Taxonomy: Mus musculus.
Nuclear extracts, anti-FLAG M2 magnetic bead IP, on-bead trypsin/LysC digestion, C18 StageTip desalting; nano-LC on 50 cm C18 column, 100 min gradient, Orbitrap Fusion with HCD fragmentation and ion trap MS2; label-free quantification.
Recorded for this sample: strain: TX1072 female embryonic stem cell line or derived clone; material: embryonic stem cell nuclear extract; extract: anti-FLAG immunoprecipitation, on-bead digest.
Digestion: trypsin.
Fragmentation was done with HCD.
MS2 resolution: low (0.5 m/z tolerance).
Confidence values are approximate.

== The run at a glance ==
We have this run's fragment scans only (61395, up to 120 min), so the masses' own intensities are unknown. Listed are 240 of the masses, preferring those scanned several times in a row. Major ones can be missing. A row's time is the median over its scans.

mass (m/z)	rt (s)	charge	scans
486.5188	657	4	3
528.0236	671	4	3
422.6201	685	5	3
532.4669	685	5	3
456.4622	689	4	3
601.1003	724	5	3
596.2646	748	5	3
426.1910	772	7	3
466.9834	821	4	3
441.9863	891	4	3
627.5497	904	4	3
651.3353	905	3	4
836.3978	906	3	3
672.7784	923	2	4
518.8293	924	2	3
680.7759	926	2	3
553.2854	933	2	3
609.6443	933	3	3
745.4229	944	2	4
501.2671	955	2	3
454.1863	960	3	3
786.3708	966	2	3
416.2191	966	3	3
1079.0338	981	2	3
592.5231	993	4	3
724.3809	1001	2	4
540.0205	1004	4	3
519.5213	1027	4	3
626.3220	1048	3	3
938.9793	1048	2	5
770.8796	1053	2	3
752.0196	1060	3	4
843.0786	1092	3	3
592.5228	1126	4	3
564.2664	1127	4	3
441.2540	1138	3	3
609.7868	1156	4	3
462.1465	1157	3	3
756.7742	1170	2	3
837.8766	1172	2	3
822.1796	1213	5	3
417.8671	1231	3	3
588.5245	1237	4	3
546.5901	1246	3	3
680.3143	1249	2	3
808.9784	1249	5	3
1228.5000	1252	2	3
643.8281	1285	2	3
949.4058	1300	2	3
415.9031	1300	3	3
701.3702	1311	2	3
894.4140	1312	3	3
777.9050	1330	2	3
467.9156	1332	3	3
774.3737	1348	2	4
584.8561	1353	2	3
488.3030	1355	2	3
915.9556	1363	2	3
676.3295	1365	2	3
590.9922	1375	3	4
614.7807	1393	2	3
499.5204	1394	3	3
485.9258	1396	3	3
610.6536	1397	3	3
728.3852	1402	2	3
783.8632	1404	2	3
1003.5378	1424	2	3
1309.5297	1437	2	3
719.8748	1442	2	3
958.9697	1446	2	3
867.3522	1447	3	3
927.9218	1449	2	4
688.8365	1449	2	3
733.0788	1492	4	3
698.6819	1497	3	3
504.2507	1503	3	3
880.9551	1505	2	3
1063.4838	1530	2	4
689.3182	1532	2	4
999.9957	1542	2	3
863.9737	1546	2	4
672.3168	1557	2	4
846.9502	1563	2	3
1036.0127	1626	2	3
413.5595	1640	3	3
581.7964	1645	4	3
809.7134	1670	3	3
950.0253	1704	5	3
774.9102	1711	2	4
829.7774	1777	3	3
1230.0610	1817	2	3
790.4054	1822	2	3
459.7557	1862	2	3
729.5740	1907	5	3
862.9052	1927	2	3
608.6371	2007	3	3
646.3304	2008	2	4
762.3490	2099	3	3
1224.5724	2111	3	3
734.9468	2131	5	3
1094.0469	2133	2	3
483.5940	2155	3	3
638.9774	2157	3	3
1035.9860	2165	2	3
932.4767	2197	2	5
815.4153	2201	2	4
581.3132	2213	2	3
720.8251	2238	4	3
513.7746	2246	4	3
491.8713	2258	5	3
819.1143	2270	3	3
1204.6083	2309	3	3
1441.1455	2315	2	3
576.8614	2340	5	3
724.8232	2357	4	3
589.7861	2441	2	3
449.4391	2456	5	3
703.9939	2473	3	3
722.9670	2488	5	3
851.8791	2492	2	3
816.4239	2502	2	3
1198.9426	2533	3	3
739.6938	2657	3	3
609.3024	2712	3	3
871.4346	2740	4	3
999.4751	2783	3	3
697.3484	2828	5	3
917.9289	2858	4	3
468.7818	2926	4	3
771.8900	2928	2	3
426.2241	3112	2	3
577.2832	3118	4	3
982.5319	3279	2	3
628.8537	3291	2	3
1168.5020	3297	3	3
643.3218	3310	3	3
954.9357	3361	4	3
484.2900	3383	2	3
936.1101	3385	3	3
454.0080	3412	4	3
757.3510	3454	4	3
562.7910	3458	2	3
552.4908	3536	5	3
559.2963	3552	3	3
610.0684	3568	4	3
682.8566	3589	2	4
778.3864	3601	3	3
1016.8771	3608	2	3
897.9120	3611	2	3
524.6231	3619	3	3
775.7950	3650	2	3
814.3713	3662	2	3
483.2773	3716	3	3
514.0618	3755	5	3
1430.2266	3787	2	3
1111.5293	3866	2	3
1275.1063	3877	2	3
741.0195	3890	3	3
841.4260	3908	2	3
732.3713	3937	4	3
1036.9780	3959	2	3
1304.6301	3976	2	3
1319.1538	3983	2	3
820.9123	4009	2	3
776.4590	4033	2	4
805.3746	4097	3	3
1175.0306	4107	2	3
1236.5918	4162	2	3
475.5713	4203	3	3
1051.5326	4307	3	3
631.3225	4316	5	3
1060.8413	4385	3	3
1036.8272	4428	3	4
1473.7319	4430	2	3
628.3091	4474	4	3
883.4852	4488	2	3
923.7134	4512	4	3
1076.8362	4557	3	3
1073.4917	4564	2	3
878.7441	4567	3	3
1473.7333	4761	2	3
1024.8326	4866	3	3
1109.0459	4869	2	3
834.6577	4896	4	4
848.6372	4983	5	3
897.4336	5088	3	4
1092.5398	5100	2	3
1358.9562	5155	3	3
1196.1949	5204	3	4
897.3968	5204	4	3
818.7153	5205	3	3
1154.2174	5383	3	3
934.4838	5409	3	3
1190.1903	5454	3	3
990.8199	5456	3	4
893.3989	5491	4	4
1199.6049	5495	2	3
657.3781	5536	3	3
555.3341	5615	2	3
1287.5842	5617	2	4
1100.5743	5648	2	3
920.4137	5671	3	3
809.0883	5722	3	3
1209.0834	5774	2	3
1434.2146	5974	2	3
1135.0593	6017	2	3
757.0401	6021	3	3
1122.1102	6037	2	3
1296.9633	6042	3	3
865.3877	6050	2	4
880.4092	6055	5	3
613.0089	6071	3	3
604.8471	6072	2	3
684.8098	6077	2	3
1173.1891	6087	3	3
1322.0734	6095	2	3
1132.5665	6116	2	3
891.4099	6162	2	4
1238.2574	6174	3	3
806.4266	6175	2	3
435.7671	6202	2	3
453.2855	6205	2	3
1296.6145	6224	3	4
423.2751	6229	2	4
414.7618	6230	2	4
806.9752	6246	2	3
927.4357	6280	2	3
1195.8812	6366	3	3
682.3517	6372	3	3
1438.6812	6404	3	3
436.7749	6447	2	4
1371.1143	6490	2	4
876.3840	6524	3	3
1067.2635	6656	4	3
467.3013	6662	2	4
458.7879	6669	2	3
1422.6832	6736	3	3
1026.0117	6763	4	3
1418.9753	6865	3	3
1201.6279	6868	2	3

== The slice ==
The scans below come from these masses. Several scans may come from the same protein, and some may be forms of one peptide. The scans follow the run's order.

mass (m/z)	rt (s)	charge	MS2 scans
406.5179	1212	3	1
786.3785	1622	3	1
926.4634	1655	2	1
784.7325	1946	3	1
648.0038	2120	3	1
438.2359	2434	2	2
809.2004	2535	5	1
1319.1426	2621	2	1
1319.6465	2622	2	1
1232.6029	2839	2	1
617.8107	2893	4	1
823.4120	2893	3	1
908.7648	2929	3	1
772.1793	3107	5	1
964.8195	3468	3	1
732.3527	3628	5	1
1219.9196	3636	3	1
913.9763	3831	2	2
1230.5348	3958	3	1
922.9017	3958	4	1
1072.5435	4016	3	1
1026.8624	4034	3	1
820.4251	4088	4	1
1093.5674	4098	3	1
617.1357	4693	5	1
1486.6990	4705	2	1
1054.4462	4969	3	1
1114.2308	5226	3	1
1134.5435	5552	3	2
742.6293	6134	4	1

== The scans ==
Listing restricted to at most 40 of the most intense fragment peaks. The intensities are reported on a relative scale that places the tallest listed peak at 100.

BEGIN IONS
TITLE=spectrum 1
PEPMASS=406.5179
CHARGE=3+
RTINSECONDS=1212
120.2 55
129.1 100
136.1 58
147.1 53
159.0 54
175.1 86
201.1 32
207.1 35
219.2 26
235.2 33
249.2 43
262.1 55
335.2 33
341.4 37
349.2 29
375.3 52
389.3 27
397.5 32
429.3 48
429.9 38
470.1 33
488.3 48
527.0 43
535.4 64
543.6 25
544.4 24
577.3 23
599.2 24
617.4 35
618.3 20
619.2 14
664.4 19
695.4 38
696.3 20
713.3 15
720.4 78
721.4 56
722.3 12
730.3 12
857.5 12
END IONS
Peptide matches: {"MDNHCELLSR": "99%"}
Labelled peaks: y1 175.1, y6 720.4, y2 262.1, y3 375.3, y7(2+) 429.3, y4 488.3, y5 617.4, a2 219.2, y9(2+) 543.6, b6 730.3, y7 857.5

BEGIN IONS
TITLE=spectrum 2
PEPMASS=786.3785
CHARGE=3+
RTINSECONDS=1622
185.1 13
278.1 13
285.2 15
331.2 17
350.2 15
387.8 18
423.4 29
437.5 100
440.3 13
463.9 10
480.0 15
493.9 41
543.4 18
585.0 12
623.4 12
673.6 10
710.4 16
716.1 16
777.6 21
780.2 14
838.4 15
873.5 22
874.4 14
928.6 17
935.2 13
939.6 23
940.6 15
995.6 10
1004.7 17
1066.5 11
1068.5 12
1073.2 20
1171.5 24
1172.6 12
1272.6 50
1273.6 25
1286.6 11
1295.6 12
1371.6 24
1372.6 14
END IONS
Peptide matches: {"VLHEAEGHIVTCETNTGEVYR": "99%"}
Labelled peaks: b8(2+) or y3 437.5, y11 1272.6, b9(2+) 493.9, y11 iso1 1273.6, y10 1171.5, y12 1371.6, y8 939.6, b8 873.5, y19(2+) 1073.2, b10(2+) 543.4, y18(2+) 1004.7, y7 838.4, y8 iso1 940.6, b3 350.2, y12 iso1 1372.6, b8 iso1 874.4, a2 185.1, y5 623.4, y9 1068.5, y10 iso1 1172.6, b11-18(2+) 585.0, y18-18(2+) 995.6

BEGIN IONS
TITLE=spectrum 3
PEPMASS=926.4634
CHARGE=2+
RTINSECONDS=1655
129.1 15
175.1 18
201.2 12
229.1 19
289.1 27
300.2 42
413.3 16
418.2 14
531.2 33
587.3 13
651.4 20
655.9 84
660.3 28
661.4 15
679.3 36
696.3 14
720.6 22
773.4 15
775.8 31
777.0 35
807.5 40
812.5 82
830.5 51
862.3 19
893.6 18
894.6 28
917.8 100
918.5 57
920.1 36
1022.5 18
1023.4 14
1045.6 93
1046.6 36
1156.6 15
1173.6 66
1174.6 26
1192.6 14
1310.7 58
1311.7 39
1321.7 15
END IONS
Peptide matches: {"VEALEHQSQGLELENR": "99%"}
Labelled peaks: prec-18(2+) 917.8, y9 1045.6, y11(2+) 655.9, y14(2+) 812.5, y10 1173.6, y11 1310.7, y7 830.5, b3 300.2, b7 807.5, y11 iso1 1311.7, y9 iso1 1046.6, b6 679.3, y13(2+) 777.0, y4 531.2, y5 660.3, b8 894.6, y2 289.1, y12(2+) 720.6, a6 651.4, b2 229.1, b9 1022.5, y1 175.1, b4 413.3, y6 773.4, y10-17 1156.6, b12 1321.7, b11 1192.6, y3 418.2, b9 iso1 1023.4, y10(2+) 587.3, a2 201.2

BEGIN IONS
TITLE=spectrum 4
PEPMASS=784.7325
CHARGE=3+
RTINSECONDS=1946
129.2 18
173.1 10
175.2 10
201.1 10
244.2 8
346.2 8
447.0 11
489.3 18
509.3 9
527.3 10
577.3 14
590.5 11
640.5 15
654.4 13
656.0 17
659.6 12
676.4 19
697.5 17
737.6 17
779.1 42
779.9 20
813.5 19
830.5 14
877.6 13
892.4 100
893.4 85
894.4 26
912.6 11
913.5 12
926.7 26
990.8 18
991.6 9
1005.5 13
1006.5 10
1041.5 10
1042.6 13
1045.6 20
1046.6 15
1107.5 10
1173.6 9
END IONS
Relative to scan 3, the neutral mass is about 500.26 Da heavier. Recurring here: scan 3's y1, y7, y9, y10 and y11(2+). Shifted by that mass: scan 3's b4 to 913.5 (b9 here).
Peptide matches: {"AATEKVEALEHQSQGLELENR": "99%"}
Labelled peaks: prec-18(3+) 779.1, y16(2+) 926.7, y9 1045.6, y7-17 813.5, y17(2+) 990.8, y11(2+) 656.0, y19(3+) 737.6, y9 iso1 1046.6, y7 830.5, b12(2+) 654.4, b10 1042.6, b9 913.5, b11(2+) 590.5, y1 175.2, y10 1173.6, b3 244.2

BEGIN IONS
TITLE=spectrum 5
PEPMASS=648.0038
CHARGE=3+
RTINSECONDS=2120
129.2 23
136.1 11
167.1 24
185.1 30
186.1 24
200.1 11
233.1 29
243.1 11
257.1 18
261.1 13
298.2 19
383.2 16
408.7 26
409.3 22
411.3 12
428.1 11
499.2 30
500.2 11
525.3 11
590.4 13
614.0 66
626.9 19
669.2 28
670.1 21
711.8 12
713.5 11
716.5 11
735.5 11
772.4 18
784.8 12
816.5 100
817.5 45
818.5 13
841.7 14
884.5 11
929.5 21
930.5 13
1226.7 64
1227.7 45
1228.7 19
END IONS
Peptide matches: {"EMANAAQPSLLPEESVKK": "90%"}
Labelled peaks: y7 816.5, y11(2+) 614.0, y11 1226.7, y11 iso1 1227.7, y7 iso1 817.5, b5-18 499.2, a2 233.1, y7(2+) 408.7, y1-18 129.2, y8 929.5, y2-18 257.1, y16(2+) 841.7, y5 590.4, b2 261.1, y8 iso1 930.5, b15(2+) 784.8, b4-18 428.1, y13(2+) 713.5, b5-18 iso1 500.2, b2-18 243.1, b7 716.5

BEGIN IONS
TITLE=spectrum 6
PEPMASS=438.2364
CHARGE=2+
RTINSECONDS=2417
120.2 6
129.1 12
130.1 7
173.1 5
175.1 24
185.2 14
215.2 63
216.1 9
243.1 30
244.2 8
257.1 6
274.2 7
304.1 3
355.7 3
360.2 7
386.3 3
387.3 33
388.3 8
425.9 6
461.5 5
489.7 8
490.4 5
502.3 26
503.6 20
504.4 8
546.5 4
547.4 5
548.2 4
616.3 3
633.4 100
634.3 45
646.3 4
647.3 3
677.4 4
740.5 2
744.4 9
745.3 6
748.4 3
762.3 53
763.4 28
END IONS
Peptide matches: {"LEMDLVR": "99%"}
Labelled peaks: y5 633.4, a2 215.2, y6 762.3, y5 iso1 634.3, y3 387.3, b2 243.1, y6 iso1 763.4, y4 502.3, y1 175.1, y6-18 744.4, y3 iso1 388.3, y2 274.2, y2-17 257.1, y5-17 616.3

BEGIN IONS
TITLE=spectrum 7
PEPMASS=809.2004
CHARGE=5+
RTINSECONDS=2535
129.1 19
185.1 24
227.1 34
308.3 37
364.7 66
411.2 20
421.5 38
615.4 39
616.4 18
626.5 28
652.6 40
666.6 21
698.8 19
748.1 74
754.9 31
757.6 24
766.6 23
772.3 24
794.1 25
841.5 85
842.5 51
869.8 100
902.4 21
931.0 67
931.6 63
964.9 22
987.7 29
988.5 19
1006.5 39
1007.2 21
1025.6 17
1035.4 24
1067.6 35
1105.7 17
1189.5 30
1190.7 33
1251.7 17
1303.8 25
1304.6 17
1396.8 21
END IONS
Peptide matches: {"RSFSHLLPSPEPSPEGSYVGQHSQGLGGHYADSYLKR at M+1": "90%"}
Labelled peaks: y24(3+) 869.8, b7 841.5, y26(3+) 931.0, b6(2+) 364.7, b7 iso1 842.5, y28(3+) 1006.5, b5 615.4, b7(2+) 421.5, b5(2+) 308.3, y30(3+) 1067.6, b2-17 227.1, y22(2+) 1190.7, y18(2+) 987.7, b11(2+) 626.5, y24(2+) 1303.8, y22(3+) 794.1, y29(3+) 1035.4, y5 666.6, a1 129.1, b5 iso1 616.4, b11 1251.7, b9 1025.6

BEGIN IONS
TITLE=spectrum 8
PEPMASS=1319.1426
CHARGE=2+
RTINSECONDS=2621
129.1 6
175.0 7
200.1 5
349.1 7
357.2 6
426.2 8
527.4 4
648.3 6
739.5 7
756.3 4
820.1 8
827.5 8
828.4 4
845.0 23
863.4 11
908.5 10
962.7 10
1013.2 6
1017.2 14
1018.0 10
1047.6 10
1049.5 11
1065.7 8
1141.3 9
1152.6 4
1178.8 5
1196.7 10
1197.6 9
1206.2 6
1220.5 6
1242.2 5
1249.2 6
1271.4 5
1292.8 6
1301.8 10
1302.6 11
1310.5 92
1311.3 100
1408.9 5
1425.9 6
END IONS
Peptide matches: {"QVESLKAANAAENDFSVSQAEVSSR": "99%"}
Labelled peaks: prec-18(2+) 1310.5, y10 1049.5, y8 863.4, y9 962.7, y11 1196.7, y22(2+) 1141.3, y11 iso1 1197.6, b11-18 1065.7, b4-18 426.2, b8 827.5, b7-17 739.5, y1 175.0, y3 349.1, y13 1425.9, b3 357.2, y6 648.3, a2 200.1, b8 iso1 828.4, b7 756.3

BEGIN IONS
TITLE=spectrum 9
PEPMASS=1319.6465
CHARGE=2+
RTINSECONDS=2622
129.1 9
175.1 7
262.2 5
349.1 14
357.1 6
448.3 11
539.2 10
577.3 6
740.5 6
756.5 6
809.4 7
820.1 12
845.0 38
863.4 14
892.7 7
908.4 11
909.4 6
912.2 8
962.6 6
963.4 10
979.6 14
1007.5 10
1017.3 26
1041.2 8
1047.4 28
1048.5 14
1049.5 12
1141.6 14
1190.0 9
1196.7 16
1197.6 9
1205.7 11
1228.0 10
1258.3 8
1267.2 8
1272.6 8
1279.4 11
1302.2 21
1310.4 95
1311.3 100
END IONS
Peptide matches: {"QVESLKAANAAENDFSVSQAEVSSR at M+1": "95%"}
Labelled peaks: prec-18(2+) 1310.4, y11 1196.7, y3 349.1, y8 863.4, y23(2+) 1205.7, y4 448.3, b5-18 539.2, y11 iso1 1197.6, y20(2+) 1041.2, b8-18 809.4, y1 175.1, y9 962.6, b7 756.5, y5 577.3, b3 357.1, y2 262.2

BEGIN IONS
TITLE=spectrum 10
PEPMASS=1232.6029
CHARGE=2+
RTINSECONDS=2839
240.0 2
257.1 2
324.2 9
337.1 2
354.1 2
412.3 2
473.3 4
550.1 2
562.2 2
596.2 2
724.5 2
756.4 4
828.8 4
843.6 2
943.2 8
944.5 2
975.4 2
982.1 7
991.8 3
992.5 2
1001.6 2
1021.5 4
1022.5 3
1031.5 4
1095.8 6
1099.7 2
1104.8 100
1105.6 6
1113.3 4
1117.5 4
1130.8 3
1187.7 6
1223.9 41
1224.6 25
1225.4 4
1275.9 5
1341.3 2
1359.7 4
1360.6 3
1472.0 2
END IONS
Peptide matches: {"QQPPEPEWIGDGEGTSPADKVVK": "99%"}
Labelled peaks: y21(2+) 1104.8, prec-18(2+) 1223.9, prec-17(2+) 1224.6, y18(2+) 943.2, y12 1187.7, y14 1359.7, y4 473.3, y7 756.4, y11 1130.8, y14 iso1 1360.6, b5-18 562.2, b2 257.1, b8-17 975.4, b3 354.1, b2-17 240.0, y9 944.5, y8 843.6, b8 992.5, y10 1001.6, b3-17 337.1

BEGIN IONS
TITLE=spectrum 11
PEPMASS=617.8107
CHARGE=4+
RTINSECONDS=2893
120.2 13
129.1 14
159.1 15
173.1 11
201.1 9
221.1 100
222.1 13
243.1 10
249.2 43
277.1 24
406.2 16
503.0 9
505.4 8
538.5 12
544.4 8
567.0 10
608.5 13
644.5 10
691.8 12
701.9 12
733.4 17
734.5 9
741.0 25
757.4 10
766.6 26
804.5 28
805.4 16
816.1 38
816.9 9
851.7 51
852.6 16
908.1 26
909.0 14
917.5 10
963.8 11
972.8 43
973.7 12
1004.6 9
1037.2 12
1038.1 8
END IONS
Peptide matches: {"TFFEELAVEDKQAGEEEKLQK": "99%"}
Labelled peaks: a2 221.1, y15(2+) 851.7, y17(2+) 972.8, b2 249.2, y14(2+) 816.1, y13(2+) 766.6, y16(2+) 908.1, y19(3+) 741.0, y1-18 129.1, immonium F 120.2, y18(3+) 691.8, y18(2+) 1037.2, y12(2+) 701.9, y11(2+) 644.5, y6-17 or y13-18(2+) 757.4, y14(3+) 544.4

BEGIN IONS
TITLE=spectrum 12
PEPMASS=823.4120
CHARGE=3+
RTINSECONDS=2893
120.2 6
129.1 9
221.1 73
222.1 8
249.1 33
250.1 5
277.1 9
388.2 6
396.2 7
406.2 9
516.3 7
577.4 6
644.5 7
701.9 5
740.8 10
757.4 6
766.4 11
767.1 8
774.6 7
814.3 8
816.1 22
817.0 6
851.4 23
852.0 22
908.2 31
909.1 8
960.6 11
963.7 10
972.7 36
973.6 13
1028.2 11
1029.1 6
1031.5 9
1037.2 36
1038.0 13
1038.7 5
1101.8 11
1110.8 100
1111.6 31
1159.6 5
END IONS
Same neutral mass as scan 11, at another charge and at about the same time. Shared peaks include scan 11's y12(2+), y13(2+), y14(2+), y15(2+), y16(2+), y17(2+), y18(2+) and y19(3+).
Peptide matches: {"TFFEELAVEDKQAGEEEKLQK": "99%"}
Labelled peaks: y19(2+) 1110.8, a2 221.1, y18(2+) 1037.2, y17(2+) 972.7, b2 249.1, y16(2+) 908.2, y15(2+) 851.4, y14(2+) 816.1, y18-18(2+) 1028.2, y8 960.6, y13(2+) 766.4, y19-18(2+) 1101.8, y17-18(2+) 963.7, y19(3+) 740.8, y9 1031.5, y1-18 129.1, b3 396.2, y11(2+) 644.5, y4 516.3, immonium F 120.2, y3 388.2, y12(2+) 701.9, y10 1159.6

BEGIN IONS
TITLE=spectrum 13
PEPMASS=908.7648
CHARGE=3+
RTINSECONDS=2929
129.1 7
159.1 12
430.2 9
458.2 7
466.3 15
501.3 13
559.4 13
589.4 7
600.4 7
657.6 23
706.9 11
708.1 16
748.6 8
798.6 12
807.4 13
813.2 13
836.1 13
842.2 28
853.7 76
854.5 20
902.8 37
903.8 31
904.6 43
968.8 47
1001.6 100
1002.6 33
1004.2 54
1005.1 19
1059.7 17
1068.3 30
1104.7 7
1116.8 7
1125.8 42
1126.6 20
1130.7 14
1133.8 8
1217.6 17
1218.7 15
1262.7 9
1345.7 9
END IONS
Peptide matches: {"LSSWDQAETPGHTPSLRWDETPGR at M+1": "85%"}
Labelled peaks: y15(2+) 853.7, y18(2+) 1004.2, y17(2+) 968.8, y20(2+) 1125.8, prec-18(3+) 902.8, y19(2+) 1068.3, y22(3+) or y7-18 842.2, y11(2+) 657.6, y12(2+) 708.1, y5 559.4, immonium W 159.1, y4 430.2, y20-18(2+) 1116.8, b5 589.4

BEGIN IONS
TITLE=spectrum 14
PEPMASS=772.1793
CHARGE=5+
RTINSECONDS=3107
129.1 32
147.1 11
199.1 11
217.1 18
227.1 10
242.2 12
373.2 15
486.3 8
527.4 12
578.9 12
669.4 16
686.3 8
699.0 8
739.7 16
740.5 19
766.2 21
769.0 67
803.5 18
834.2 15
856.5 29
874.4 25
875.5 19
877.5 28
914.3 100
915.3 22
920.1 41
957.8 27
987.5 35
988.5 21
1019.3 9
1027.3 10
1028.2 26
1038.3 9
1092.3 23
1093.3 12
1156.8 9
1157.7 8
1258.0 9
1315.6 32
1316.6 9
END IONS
Peptide matches: {"AKGGNVFEALIQDDSEEEEEEEENRVLKPAKPEK": "90%"}
Labelled peaks: y23(3+) 920.1, b10 987.5, y1-18 or b3(2+) 129.1, b9-18 856.5, y24(3+) or b18-18(2+) 957.8, b9 874.4, y18(2+) 1092.3, b10 iso1 988.5, b8 803.5, y6 669.4, y14(2+) 834.2, y3 373.2, b6 527.4, y1 147.1, y17(2+) 1027.3, y21(2+) 1258.0, y19(2+) 1156.8

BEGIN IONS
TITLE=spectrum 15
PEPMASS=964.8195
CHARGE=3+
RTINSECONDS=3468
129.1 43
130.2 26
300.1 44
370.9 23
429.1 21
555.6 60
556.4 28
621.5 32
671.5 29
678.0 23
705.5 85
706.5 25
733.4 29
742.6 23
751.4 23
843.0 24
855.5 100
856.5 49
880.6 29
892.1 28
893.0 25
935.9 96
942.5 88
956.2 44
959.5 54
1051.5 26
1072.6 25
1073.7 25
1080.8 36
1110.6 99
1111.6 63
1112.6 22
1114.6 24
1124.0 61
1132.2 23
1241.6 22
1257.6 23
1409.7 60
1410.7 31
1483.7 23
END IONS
Peptide matches: {"LKSTTDSPPWQLEPSDPASPSPSQALR": "90%"}
Labelled peaks: y8 855.5, y11 1110.6, y9 942.5, y14(2+) 705.5, y21(2+) 1124.0, y14 1409.7, y8 iso1 856.5, y20(2+) 1080.8, b11(2+) 621.5, y14 iso1 1410.7, y6 671.5, b7 733.4, b16(2+) 892.1, b12(2+) 678.0, b13(2+) 742.6, b13 1483.7, b11 1241.6

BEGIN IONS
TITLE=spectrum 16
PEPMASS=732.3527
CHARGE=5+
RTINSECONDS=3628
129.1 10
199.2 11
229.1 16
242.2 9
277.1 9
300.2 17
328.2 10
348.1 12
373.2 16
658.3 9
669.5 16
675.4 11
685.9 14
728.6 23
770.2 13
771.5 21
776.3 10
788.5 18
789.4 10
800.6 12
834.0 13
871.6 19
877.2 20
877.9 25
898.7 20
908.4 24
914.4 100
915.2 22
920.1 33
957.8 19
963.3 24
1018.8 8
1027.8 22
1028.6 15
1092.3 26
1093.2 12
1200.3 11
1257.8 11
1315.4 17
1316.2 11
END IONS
Against scan 14, the neutral mass is about 199.13 Da lighter. The peaks in common include that scan's y3, y6, y14(2+), y17(2+), y18(2+), y21(2+) and y23(3+). Moved by the same mass: that scan's b6 to 328.2 (b4 here), b9 to 675.4 (b7 here), b10 to 788.5 (b8 here).
Peptide matches: {"GGNVFEALIQDDSEEEEEEEENRVLKPAKPEK": "99%"}
Labelled peaks: y23(3+) 920.1, y18(2+) 1092.3, y16(2+) 963.3, y17(2+) 1027.8, b8-17 or y19(3+) 771.5, y22(3+) 877.2, y15(2+) 898.7, y24(3+) 957.8, b8 788.5, y22(2+) 1315.4, a4 300.2, y3 373.2, b3 229.1, y6 669.5, y14(2+) 834.0, y20(3+) 800.6, y21(2+) 1257.8, y20(2+) 1200.3, b7 675.4, b4 328.2, y1-18 129.1, b8 iso1 789.4, b7-17 658.3

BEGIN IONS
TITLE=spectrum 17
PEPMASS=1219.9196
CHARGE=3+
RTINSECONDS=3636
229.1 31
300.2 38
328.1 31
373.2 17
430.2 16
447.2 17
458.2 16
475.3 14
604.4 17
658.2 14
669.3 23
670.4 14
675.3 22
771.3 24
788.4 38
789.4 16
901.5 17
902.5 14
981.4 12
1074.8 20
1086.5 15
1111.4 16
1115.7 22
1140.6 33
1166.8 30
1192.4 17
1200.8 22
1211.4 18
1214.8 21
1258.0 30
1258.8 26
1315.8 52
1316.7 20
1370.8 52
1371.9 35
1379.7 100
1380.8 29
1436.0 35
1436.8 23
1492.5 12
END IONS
The same neutral mass as scan 16, at another charge and at about the same time. Recurring here: that scan's b3, b4, b7, b8, y3, y6 and y21(2+).
Peptide matches: {"GGNVFEALIQDDSEEEEEEEENRVLKPAKPEK": "90%"}
Labelled peaks: a4 300.2, b8 788.4, y24(2+) 1436.0, b4 328.1, b3 229.1, y21(2+) 1258.0, b8-17 or y19(3+) 771.3, y6 669.3, b7 675.3, a5 447.2, b9 901.5, y3 373.2, b6 604.4, b8 iso1 789.4, b5-17 458.2, b7-17 658.2, b5 475.3, y25(2+) 1492.5

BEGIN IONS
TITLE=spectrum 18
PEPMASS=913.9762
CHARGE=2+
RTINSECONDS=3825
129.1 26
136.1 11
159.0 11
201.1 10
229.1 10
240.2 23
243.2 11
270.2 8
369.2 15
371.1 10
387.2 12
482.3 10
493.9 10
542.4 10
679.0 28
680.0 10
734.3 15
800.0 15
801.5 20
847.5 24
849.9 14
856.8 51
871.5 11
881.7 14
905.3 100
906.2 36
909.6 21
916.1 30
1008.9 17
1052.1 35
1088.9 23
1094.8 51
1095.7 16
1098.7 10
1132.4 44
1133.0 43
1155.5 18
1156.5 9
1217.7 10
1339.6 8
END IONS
Peptide matches: {"EVLEALGEVMVNRPRD": "90%"}
Labelled peaks: prec-18(2+) 905.3, y12(2+) 679.0, b15(2+) 847.5, y10-17 1155.5, y14(2+) 800.0, y3-18 369.2, y15(2+) 849.9, y3 387.2, a2 201.1, b5 542.4, b2 229.1, y8(2+) 493.9, y10-17 iso1 1156.5, y12-17 1339.6

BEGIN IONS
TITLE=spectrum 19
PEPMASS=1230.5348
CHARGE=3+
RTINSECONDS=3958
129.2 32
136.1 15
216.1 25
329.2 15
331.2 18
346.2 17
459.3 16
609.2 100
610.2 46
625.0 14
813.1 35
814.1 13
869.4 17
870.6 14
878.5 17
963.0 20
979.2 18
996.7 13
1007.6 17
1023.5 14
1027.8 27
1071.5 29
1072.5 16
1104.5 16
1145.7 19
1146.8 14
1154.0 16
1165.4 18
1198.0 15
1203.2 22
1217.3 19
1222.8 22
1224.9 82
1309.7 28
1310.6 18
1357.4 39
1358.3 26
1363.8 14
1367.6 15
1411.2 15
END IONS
Peptide matches: {"SKDYDPYSDGETCSQGSEDNFDKELQQYIQAK at M+1": "75%", "SKDYDPYSDGETCSQGSEDN(deam)FDKELQQYIQAK": "5%", "SKDYDPYSDGETCSQ(deam)GSEDNFDKELQQYIQAK": "5%"}
Labelled peaks (top candidate): b5 609.2, b5 iso1 610.2, y13(2+) 813.1, y1-18 129.2, b9 1071.5, y23(2+) 1309.7, y27(3+) 1027.8, b2 216.1, b3 331.2, y3 346.2, b7 869.4, y7 878.5, y4 459.3, b9 iso1 1072.5, immonium Y 136.1, y24(2+) 1367.6, y3-17 329.2, y10(2+) 625.0, y11 1363.8

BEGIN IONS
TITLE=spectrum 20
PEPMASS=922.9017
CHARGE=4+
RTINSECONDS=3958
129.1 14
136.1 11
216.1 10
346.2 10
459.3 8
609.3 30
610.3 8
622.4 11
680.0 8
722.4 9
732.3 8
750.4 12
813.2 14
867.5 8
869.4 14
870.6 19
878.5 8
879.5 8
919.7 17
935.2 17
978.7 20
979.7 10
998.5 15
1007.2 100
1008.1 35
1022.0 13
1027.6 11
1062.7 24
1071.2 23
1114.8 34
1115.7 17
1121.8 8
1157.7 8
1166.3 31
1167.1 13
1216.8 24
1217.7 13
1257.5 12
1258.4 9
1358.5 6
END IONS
Peptide matches: {"SKDYDPYSDGETCSQGSEDNFDKELQQYIQAK": "99%"}
Labelled peaks: y17(2+) 1007.2, y19(2+) 1114.8, y20(2+) 1166.3, b5 609.3, y21(2+) 1216.8, y18(2+) 1071.2, y16(2+) 978.7, y14(2+) 870.6, b7 869.4, y1-18 129.1, y13(2+) 813.2, b11 1257.5, y6 750.4, y27(3+) 1027.6, y5 622.4, immonium Y 136.1, y3 346.2, b2 216.1, b11 iso1 1258.4, b16(2+) 867.5, y7 878.5, y4 459.3, y6-18 732.3, b12(2+) 680.0, b5 iso1 610.3, b12 1358.5

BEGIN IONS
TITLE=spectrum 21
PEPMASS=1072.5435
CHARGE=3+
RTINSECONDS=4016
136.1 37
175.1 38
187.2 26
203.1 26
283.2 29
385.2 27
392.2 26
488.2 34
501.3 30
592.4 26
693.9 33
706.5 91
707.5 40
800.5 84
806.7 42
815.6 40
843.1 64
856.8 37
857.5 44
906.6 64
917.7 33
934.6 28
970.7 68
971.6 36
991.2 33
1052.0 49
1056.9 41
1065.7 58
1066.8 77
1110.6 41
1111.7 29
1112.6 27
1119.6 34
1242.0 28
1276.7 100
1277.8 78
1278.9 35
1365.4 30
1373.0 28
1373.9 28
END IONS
Peptide matches: {"SLYHPQSDHFQSDGIVQPNPSVLIGNPIR": "90%"}
Labelled peaks: y12 1276.7, b14(2+) 800.5, y12 iso1 1277.8, prec-18(3+) 1066.8, b17(2+) 970.7, b16(2+) or b25(3+) 906.6, y10 1065.7, y1 175.1, b15(2+) 856.8, immonium Y 136.1, b4 501.3, y3 385.2, y7(2+) 392.2

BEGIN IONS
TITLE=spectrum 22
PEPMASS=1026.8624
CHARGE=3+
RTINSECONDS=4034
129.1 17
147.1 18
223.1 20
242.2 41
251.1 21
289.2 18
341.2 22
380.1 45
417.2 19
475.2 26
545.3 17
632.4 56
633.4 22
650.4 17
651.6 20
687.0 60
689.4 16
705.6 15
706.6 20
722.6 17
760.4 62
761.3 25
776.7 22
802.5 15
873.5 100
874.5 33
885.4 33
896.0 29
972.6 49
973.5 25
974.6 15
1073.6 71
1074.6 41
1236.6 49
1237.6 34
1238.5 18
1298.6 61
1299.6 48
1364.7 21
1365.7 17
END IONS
Peptide matches: {"LQVENSTLSSQNAALSAQYTVLQSQQAAK": "99%"}
Labelled peaks: y8 873.5, y10 1073.6, y7 760.4, b13(2+) 687.0, y6 632.4, y9 or b9 972.6, y11 1236.6, y10 iso1 1074.6, b2 242.2, y11 iso1 1237.6, y8 iso1 874.5, b8 885.4, y7 iso1 761.3, y6 iso1 633.4, b3 341.2, y12 1364.7, b12(2+) 651.6, y4 417.2, y3 289.2, y1 147.1, y1-18 129.1, y12 iso1 1365.7, y5 545.3, b14(2+) 722.6

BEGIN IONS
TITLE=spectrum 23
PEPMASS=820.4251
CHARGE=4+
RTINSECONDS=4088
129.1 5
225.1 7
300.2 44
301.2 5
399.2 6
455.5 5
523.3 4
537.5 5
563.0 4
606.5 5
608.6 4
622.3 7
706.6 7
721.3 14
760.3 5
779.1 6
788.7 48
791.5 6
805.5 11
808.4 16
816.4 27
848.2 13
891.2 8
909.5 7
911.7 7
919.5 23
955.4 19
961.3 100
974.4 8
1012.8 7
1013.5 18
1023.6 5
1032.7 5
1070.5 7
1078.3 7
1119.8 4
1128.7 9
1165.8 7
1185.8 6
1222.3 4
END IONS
Peptide matches: {"(ac)-SIGVPIKVLHEAEGHIVTCETNTGEVYRGK": "99%"}
Labelled peaks: b3 300.2, b26(3+) 919.5, b19(2+) 1013.5, y7 808.4, y23(3+) 848.2, b15(2+) 805.5, b21(2+) 1128.7, y24(3+) 891.2, b20(2+) 1078.3, y8 909.5, b17(2+) 911.7, b2-18 225.1, y5 622.3, y21(2+) 1165.8, y14(2+) 779.1, b4 399.2, b22(2+) 1185.8, y1-18 129.1, y8(2+) 455.5, y9 1023.6, y19(2+) 1032.7, y22(2+) 1222.3, y4 523.3, b11(2+) 608.6

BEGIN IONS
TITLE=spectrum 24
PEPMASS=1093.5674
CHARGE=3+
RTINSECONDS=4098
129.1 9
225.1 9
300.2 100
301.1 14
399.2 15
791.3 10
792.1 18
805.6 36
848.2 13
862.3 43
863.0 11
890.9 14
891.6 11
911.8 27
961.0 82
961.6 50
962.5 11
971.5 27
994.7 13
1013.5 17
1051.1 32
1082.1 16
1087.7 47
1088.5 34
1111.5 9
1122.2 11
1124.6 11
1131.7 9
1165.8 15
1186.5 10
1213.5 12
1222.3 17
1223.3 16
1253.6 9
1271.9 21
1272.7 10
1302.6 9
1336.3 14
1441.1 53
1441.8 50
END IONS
Same neutral mass as scan 23, in a different charge state and at about the same time. Shared peaks include that scan's b4, b15(2+), b17(2+), b19(2+), y21(2+), y22(2+), y23(3+) and y24(3+).
Peptide matches: {"(ac)-SIGVPIKVLHEAEGHIVTCETNTGEVYRGK": "90%"}
Labelled peaks: b3 300.2, y26(3+) 961.0, y26(2+) 1441.1, prec-18(3+) 1087.7, b16(2+) 862.3, b15(2+) 805.6, b17(2+) 911.8, y23(2+) 1271.9, b19(2+) 1013.5, y22(2+) 1222.3, y21(2+) 1165.8, b4 399.2, y24(3+) 890.9, y23(3+) 848.2, y22-17(2+) or y22-18(2+) 1213.5, y8-18 891.6, y10 1124.6, y7-17 791.3, y11 1253.6, b2-18 225.1, y1-18 129.1

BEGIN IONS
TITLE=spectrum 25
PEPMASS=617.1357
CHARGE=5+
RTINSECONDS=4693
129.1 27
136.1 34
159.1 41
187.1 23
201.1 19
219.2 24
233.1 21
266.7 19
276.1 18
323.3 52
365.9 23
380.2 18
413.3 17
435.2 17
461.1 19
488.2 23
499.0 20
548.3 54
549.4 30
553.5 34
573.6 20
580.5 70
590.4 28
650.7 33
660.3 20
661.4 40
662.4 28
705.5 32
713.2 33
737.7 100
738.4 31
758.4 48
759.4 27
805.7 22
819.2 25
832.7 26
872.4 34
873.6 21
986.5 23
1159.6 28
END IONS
Peptide matches: {"DYRIPLNPYLNLHSLLPSSNLAGKETR": "99%"}
Labelled peaks: y20(3+) 737.7, y11(2+) 580.5, b4 548.3, b5(2+) 323.3, b6 758.4, y6 661.4, b7 872.4, immonium Y 136.1, y18(3+) 650.7, y11 1159.6, y5 590.4, b6 iso1 759.4, y9(2+) 488.2, y15(2+) or b13(2+) 805.7, b7 iso1 873.6, y2 276.1, b6(2+) 380.2, b3 435.2

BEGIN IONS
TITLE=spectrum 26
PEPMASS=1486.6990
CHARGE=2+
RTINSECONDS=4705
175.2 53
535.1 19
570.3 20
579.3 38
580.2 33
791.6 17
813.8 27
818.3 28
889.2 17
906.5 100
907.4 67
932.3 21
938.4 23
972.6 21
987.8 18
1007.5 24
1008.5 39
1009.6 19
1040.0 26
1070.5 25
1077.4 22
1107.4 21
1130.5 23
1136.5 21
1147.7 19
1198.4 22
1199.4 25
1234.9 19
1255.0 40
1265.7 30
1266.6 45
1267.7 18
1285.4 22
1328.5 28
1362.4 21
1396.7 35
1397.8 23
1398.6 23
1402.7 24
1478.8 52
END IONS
Peptide matches: {"IGFFNQQYAEQLHMEETPTEYLQR": "90%"}
Labelled peaks: y7 906.5, y7 iso1 907.4, y1 175.2, y20(2+) 1255.0, b5 or y4 579.3, y11 1396.7, y10 1265.7, b7-17 818.3, y8 1007.5, y11 iso1 1397.8, b10 1198.4, y9 1136.5

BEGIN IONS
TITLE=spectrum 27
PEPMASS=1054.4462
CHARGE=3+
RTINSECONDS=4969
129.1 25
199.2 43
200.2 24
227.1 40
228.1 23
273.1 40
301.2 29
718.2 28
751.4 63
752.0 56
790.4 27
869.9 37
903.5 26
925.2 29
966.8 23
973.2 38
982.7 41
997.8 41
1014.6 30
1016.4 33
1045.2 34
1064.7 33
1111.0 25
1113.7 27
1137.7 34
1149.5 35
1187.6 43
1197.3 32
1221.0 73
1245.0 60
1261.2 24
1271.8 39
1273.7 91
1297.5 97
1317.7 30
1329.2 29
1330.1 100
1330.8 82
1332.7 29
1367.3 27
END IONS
Peptide matches: not identified

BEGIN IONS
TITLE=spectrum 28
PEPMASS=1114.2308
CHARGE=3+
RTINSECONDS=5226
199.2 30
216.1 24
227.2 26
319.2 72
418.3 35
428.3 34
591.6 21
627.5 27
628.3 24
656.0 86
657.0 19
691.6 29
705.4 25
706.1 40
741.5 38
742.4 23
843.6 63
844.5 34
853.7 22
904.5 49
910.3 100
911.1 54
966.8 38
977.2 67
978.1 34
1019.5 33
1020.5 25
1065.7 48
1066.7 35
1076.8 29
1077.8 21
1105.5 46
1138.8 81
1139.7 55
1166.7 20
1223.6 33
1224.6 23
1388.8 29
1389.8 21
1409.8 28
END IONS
Peptide matches: {"LLSPIASNRLPPEPGLPDSYGFDYPTDVGPR": "90%"}
Labelled peaks: y21(2+) 1138.8, y18(2+) 977.2, y15(2+) 843.6, y8 904.5, b10 1065.7, y7 741.5, b10 iso1 1066.7, y4 428.3, y11 1223.6, y9 1019.5, a2 199.2, y30(3+) 1076.8, b13 1388.8, b2 227.2, y9 iso1 1020.5, y11 iso1 1224.6, y7 iso1 742.4, b13 iso1 1389.8, y10 1166.7

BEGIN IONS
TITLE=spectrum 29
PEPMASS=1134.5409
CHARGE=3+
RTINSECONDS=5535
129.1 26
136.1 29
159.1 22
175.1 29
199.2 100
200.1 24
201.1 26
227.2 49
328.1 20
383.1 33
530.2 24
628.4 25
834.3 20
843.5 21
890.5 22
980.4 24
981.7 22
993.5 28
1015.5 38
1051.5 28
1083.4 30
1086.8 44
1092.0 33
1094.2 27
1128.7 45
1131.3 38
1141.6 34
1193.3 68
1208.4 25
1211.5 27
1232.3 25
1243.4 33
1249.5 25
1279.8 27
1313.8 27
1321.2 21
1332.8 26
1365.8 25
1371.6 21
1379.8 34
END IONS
Peptide matches: {"LITETNCQLWVVEEQGVSQIDGDFDDYKR at M+1": "90%"}
Labelled peaks: a2 199.2, y20(2+) 1193.3, b2 227.2, y8 1015.5, y10 1243.4, y1 175.1, immonium Y 136.1, b23(2+) 1279.8, y22(2+) 1313.8, y21(2+) 1249.5, a5 530.2, immonium W 159.1, y6 843.5, y11 1371.6, b3 328.1

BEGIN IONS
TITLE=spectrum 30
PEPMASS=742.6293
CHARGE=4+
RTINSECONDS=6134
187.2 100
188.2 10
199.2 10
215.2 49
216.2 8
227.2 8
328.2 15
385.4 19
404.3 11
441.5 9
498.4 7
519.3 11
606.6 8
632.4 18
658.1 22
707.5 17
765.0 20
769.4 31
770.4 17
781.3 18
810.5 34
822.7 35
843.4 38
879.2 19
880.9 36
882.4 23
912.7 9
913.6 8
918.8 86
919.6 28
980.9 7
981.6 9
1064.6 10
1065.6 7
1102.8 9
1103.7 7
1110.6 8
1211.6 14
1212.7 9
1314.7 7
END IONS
Peptide matches: {"TLLIVSHDQGFLDDVCTDIIHLDTQR": "99%"}
Labelled peaks: a2 187.2, y24(3+) 918.8, b2 215.2, y22(3+) 843.4, y23(3+) 880.9, y14(2+) 822.7, y6 769.4, y7 882.4, y11(2+) 658.1, y13(2+) 765.0, y15(2+) or b16(2+) 879.2, y6(2+) 385.4, y20(3+) 781.3, y5 632.4, y6 iso1 770.4, y12(2+) 707.5, b3 328.2, y10 or b11 1211.6, y4 519.3, y3 404.3, b10 1064.6, y19(2+) 1102.8, b11(2+) or y10(2+) 606.6, y9 1110.6, y11 1314.7, y17(2+) 980.9, b10 iso1 1065.6, y8(2+) 498.4

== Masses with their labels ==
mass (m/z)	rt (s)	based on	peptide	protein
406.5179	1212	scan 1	MDNHCELLSR	Ccdc88c
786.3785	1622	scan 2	VLHEAEGHIVTCETNTGEVYR	Snrpd3
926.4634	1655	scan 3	VEALEHQSQGLELENR	Ccdc88c
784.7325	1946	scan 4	AATEKVEALEHQSQGLELENR	Ccdc88c
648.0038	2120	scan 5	EMANAAQPSLLPEESVKK	Zc3h8
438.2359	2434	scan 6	LEMDLVR	Ccdc88c
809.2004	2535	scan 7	RSFSHLLPSPEPSPEGSYVGQHSQGLGGHYADSYLKR at M+1	Raver1
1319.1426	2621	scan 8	QVESLKAANAAENDFSVSQAEVSSR	Abcf1
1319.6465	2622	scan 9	QVESLKAANAAENDFSVSQAEVSSR at M+1	Abcf1
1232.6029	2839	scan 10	QQPPEPEWIGDGEGTSPADKVVK	Abcf1
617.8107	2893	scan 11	TFFEELAVEDKQAGEEEKLQK	Abcf1
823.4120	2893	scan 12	TFFEELAVEDKQAGEEEKLQK	Abcf1
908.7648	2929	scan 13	LSSWDQAETPGHTPSLRWDETPGR at M+1	Sf3b1
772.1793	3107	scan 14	AKGGNVFEALIQDDSEEEEEEEENRVLKPAKPEK	Abcf1
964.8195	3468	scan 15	LKSTTDSPPWQLEPSDPASPSPSQALR	Ccdc88c
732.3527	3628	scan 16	GGNVFEALIQDDSEEEEEEEENRVLKPAKPEK	Abcf1
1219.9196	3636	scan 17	GGNVFEALIQDDSEEEEEEEENRVLKPAKPEK	Abcf1
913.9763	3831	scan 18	EVLEALGEVMVNRPRD	Abcf1
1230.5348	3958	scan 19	SKDYDPYSDGETCSQGSEDNFDKELQQYIQAK at M+1 (modification uncertain)	Zc3h8
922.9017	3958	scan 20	SKDYDPYSDGETCSQGSEDNFDKELQQYIQAK	Zc3h8
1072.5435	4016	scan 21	SLYHPQSDHFQSDGIVQPNPSVLIGNPIR	Helz
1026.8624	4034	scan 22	LQVENSTLSSQNAALSAQYTVLQSQQAAK	Ccdc88c
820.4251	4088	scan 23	(ac)-SIGVPIKVLHEAEGHIVTCETNTGEVYRGK	Snrpd3
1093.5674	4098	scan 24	(ac)-SIGVPIKVLHEAEGHIVTCETNTGEVYRGK	Snrpd3
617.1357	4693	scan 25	DYRIPLNPYLNLHSLLPSSNLAGKETR	Raver1
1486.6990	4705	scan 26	IGFFNQQYAEQLHMEETPTEYLQR	Abcf1
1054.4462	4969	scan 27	unassigned	-
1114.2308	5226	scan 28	LLSPIASNRLPPEPGLPDSYGFDYPTDVGPR	Raver1
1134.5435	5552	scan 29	LITETNCQLWVVEEQGVSQIDGDFDDYKR at M+1	Abcf1
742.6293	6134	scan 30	TLLIVSHDQGFLDDVCTDIIHLDTQR	Abcf1

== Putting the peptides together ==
- Scans 1, 3, 4, 6, 15 and 22: 6 peptides of Protein Daple (Ccdc88c, Q6VGS5). These scans cover residues 328-334, 653-673, 1109-1137, 1308-1317 and 1417-1443 of its 2009 residues.
- Scans 2, 23 and 24: 2 peptides of Small nuclear ribonucleoprotein Sm D3 (Snrpd3, P62320). These scans cover residues 2-31 of its 126 residues.
- Scans 5, 19 and 20: 2 peptides of Zinc finger CCCH domain-containing protein 8 (Zc3h8, Q9JJ48). These scans cover residues 78-127 of its 305 residues.
- Scans 7, 25 and 28: 3 peptides of Ribonucleoprotein PTB-binding 1 (Raver1, Q9CW46). These scans cover residues 507-533, 574-604 and 708-744 of its 748 residues.
- Scans 8, 9, 10, 11, 12, 14, 16, 17, 18, 26, 29 and 30: 9 peptides of ATP-binding cassette sub-family F member 1 (Abcf1, Q6P542). These scans cover residues 7-29, 40-60, 124-157, 262-286, 492-517, 682-705 and 793-837 of its 837 residues.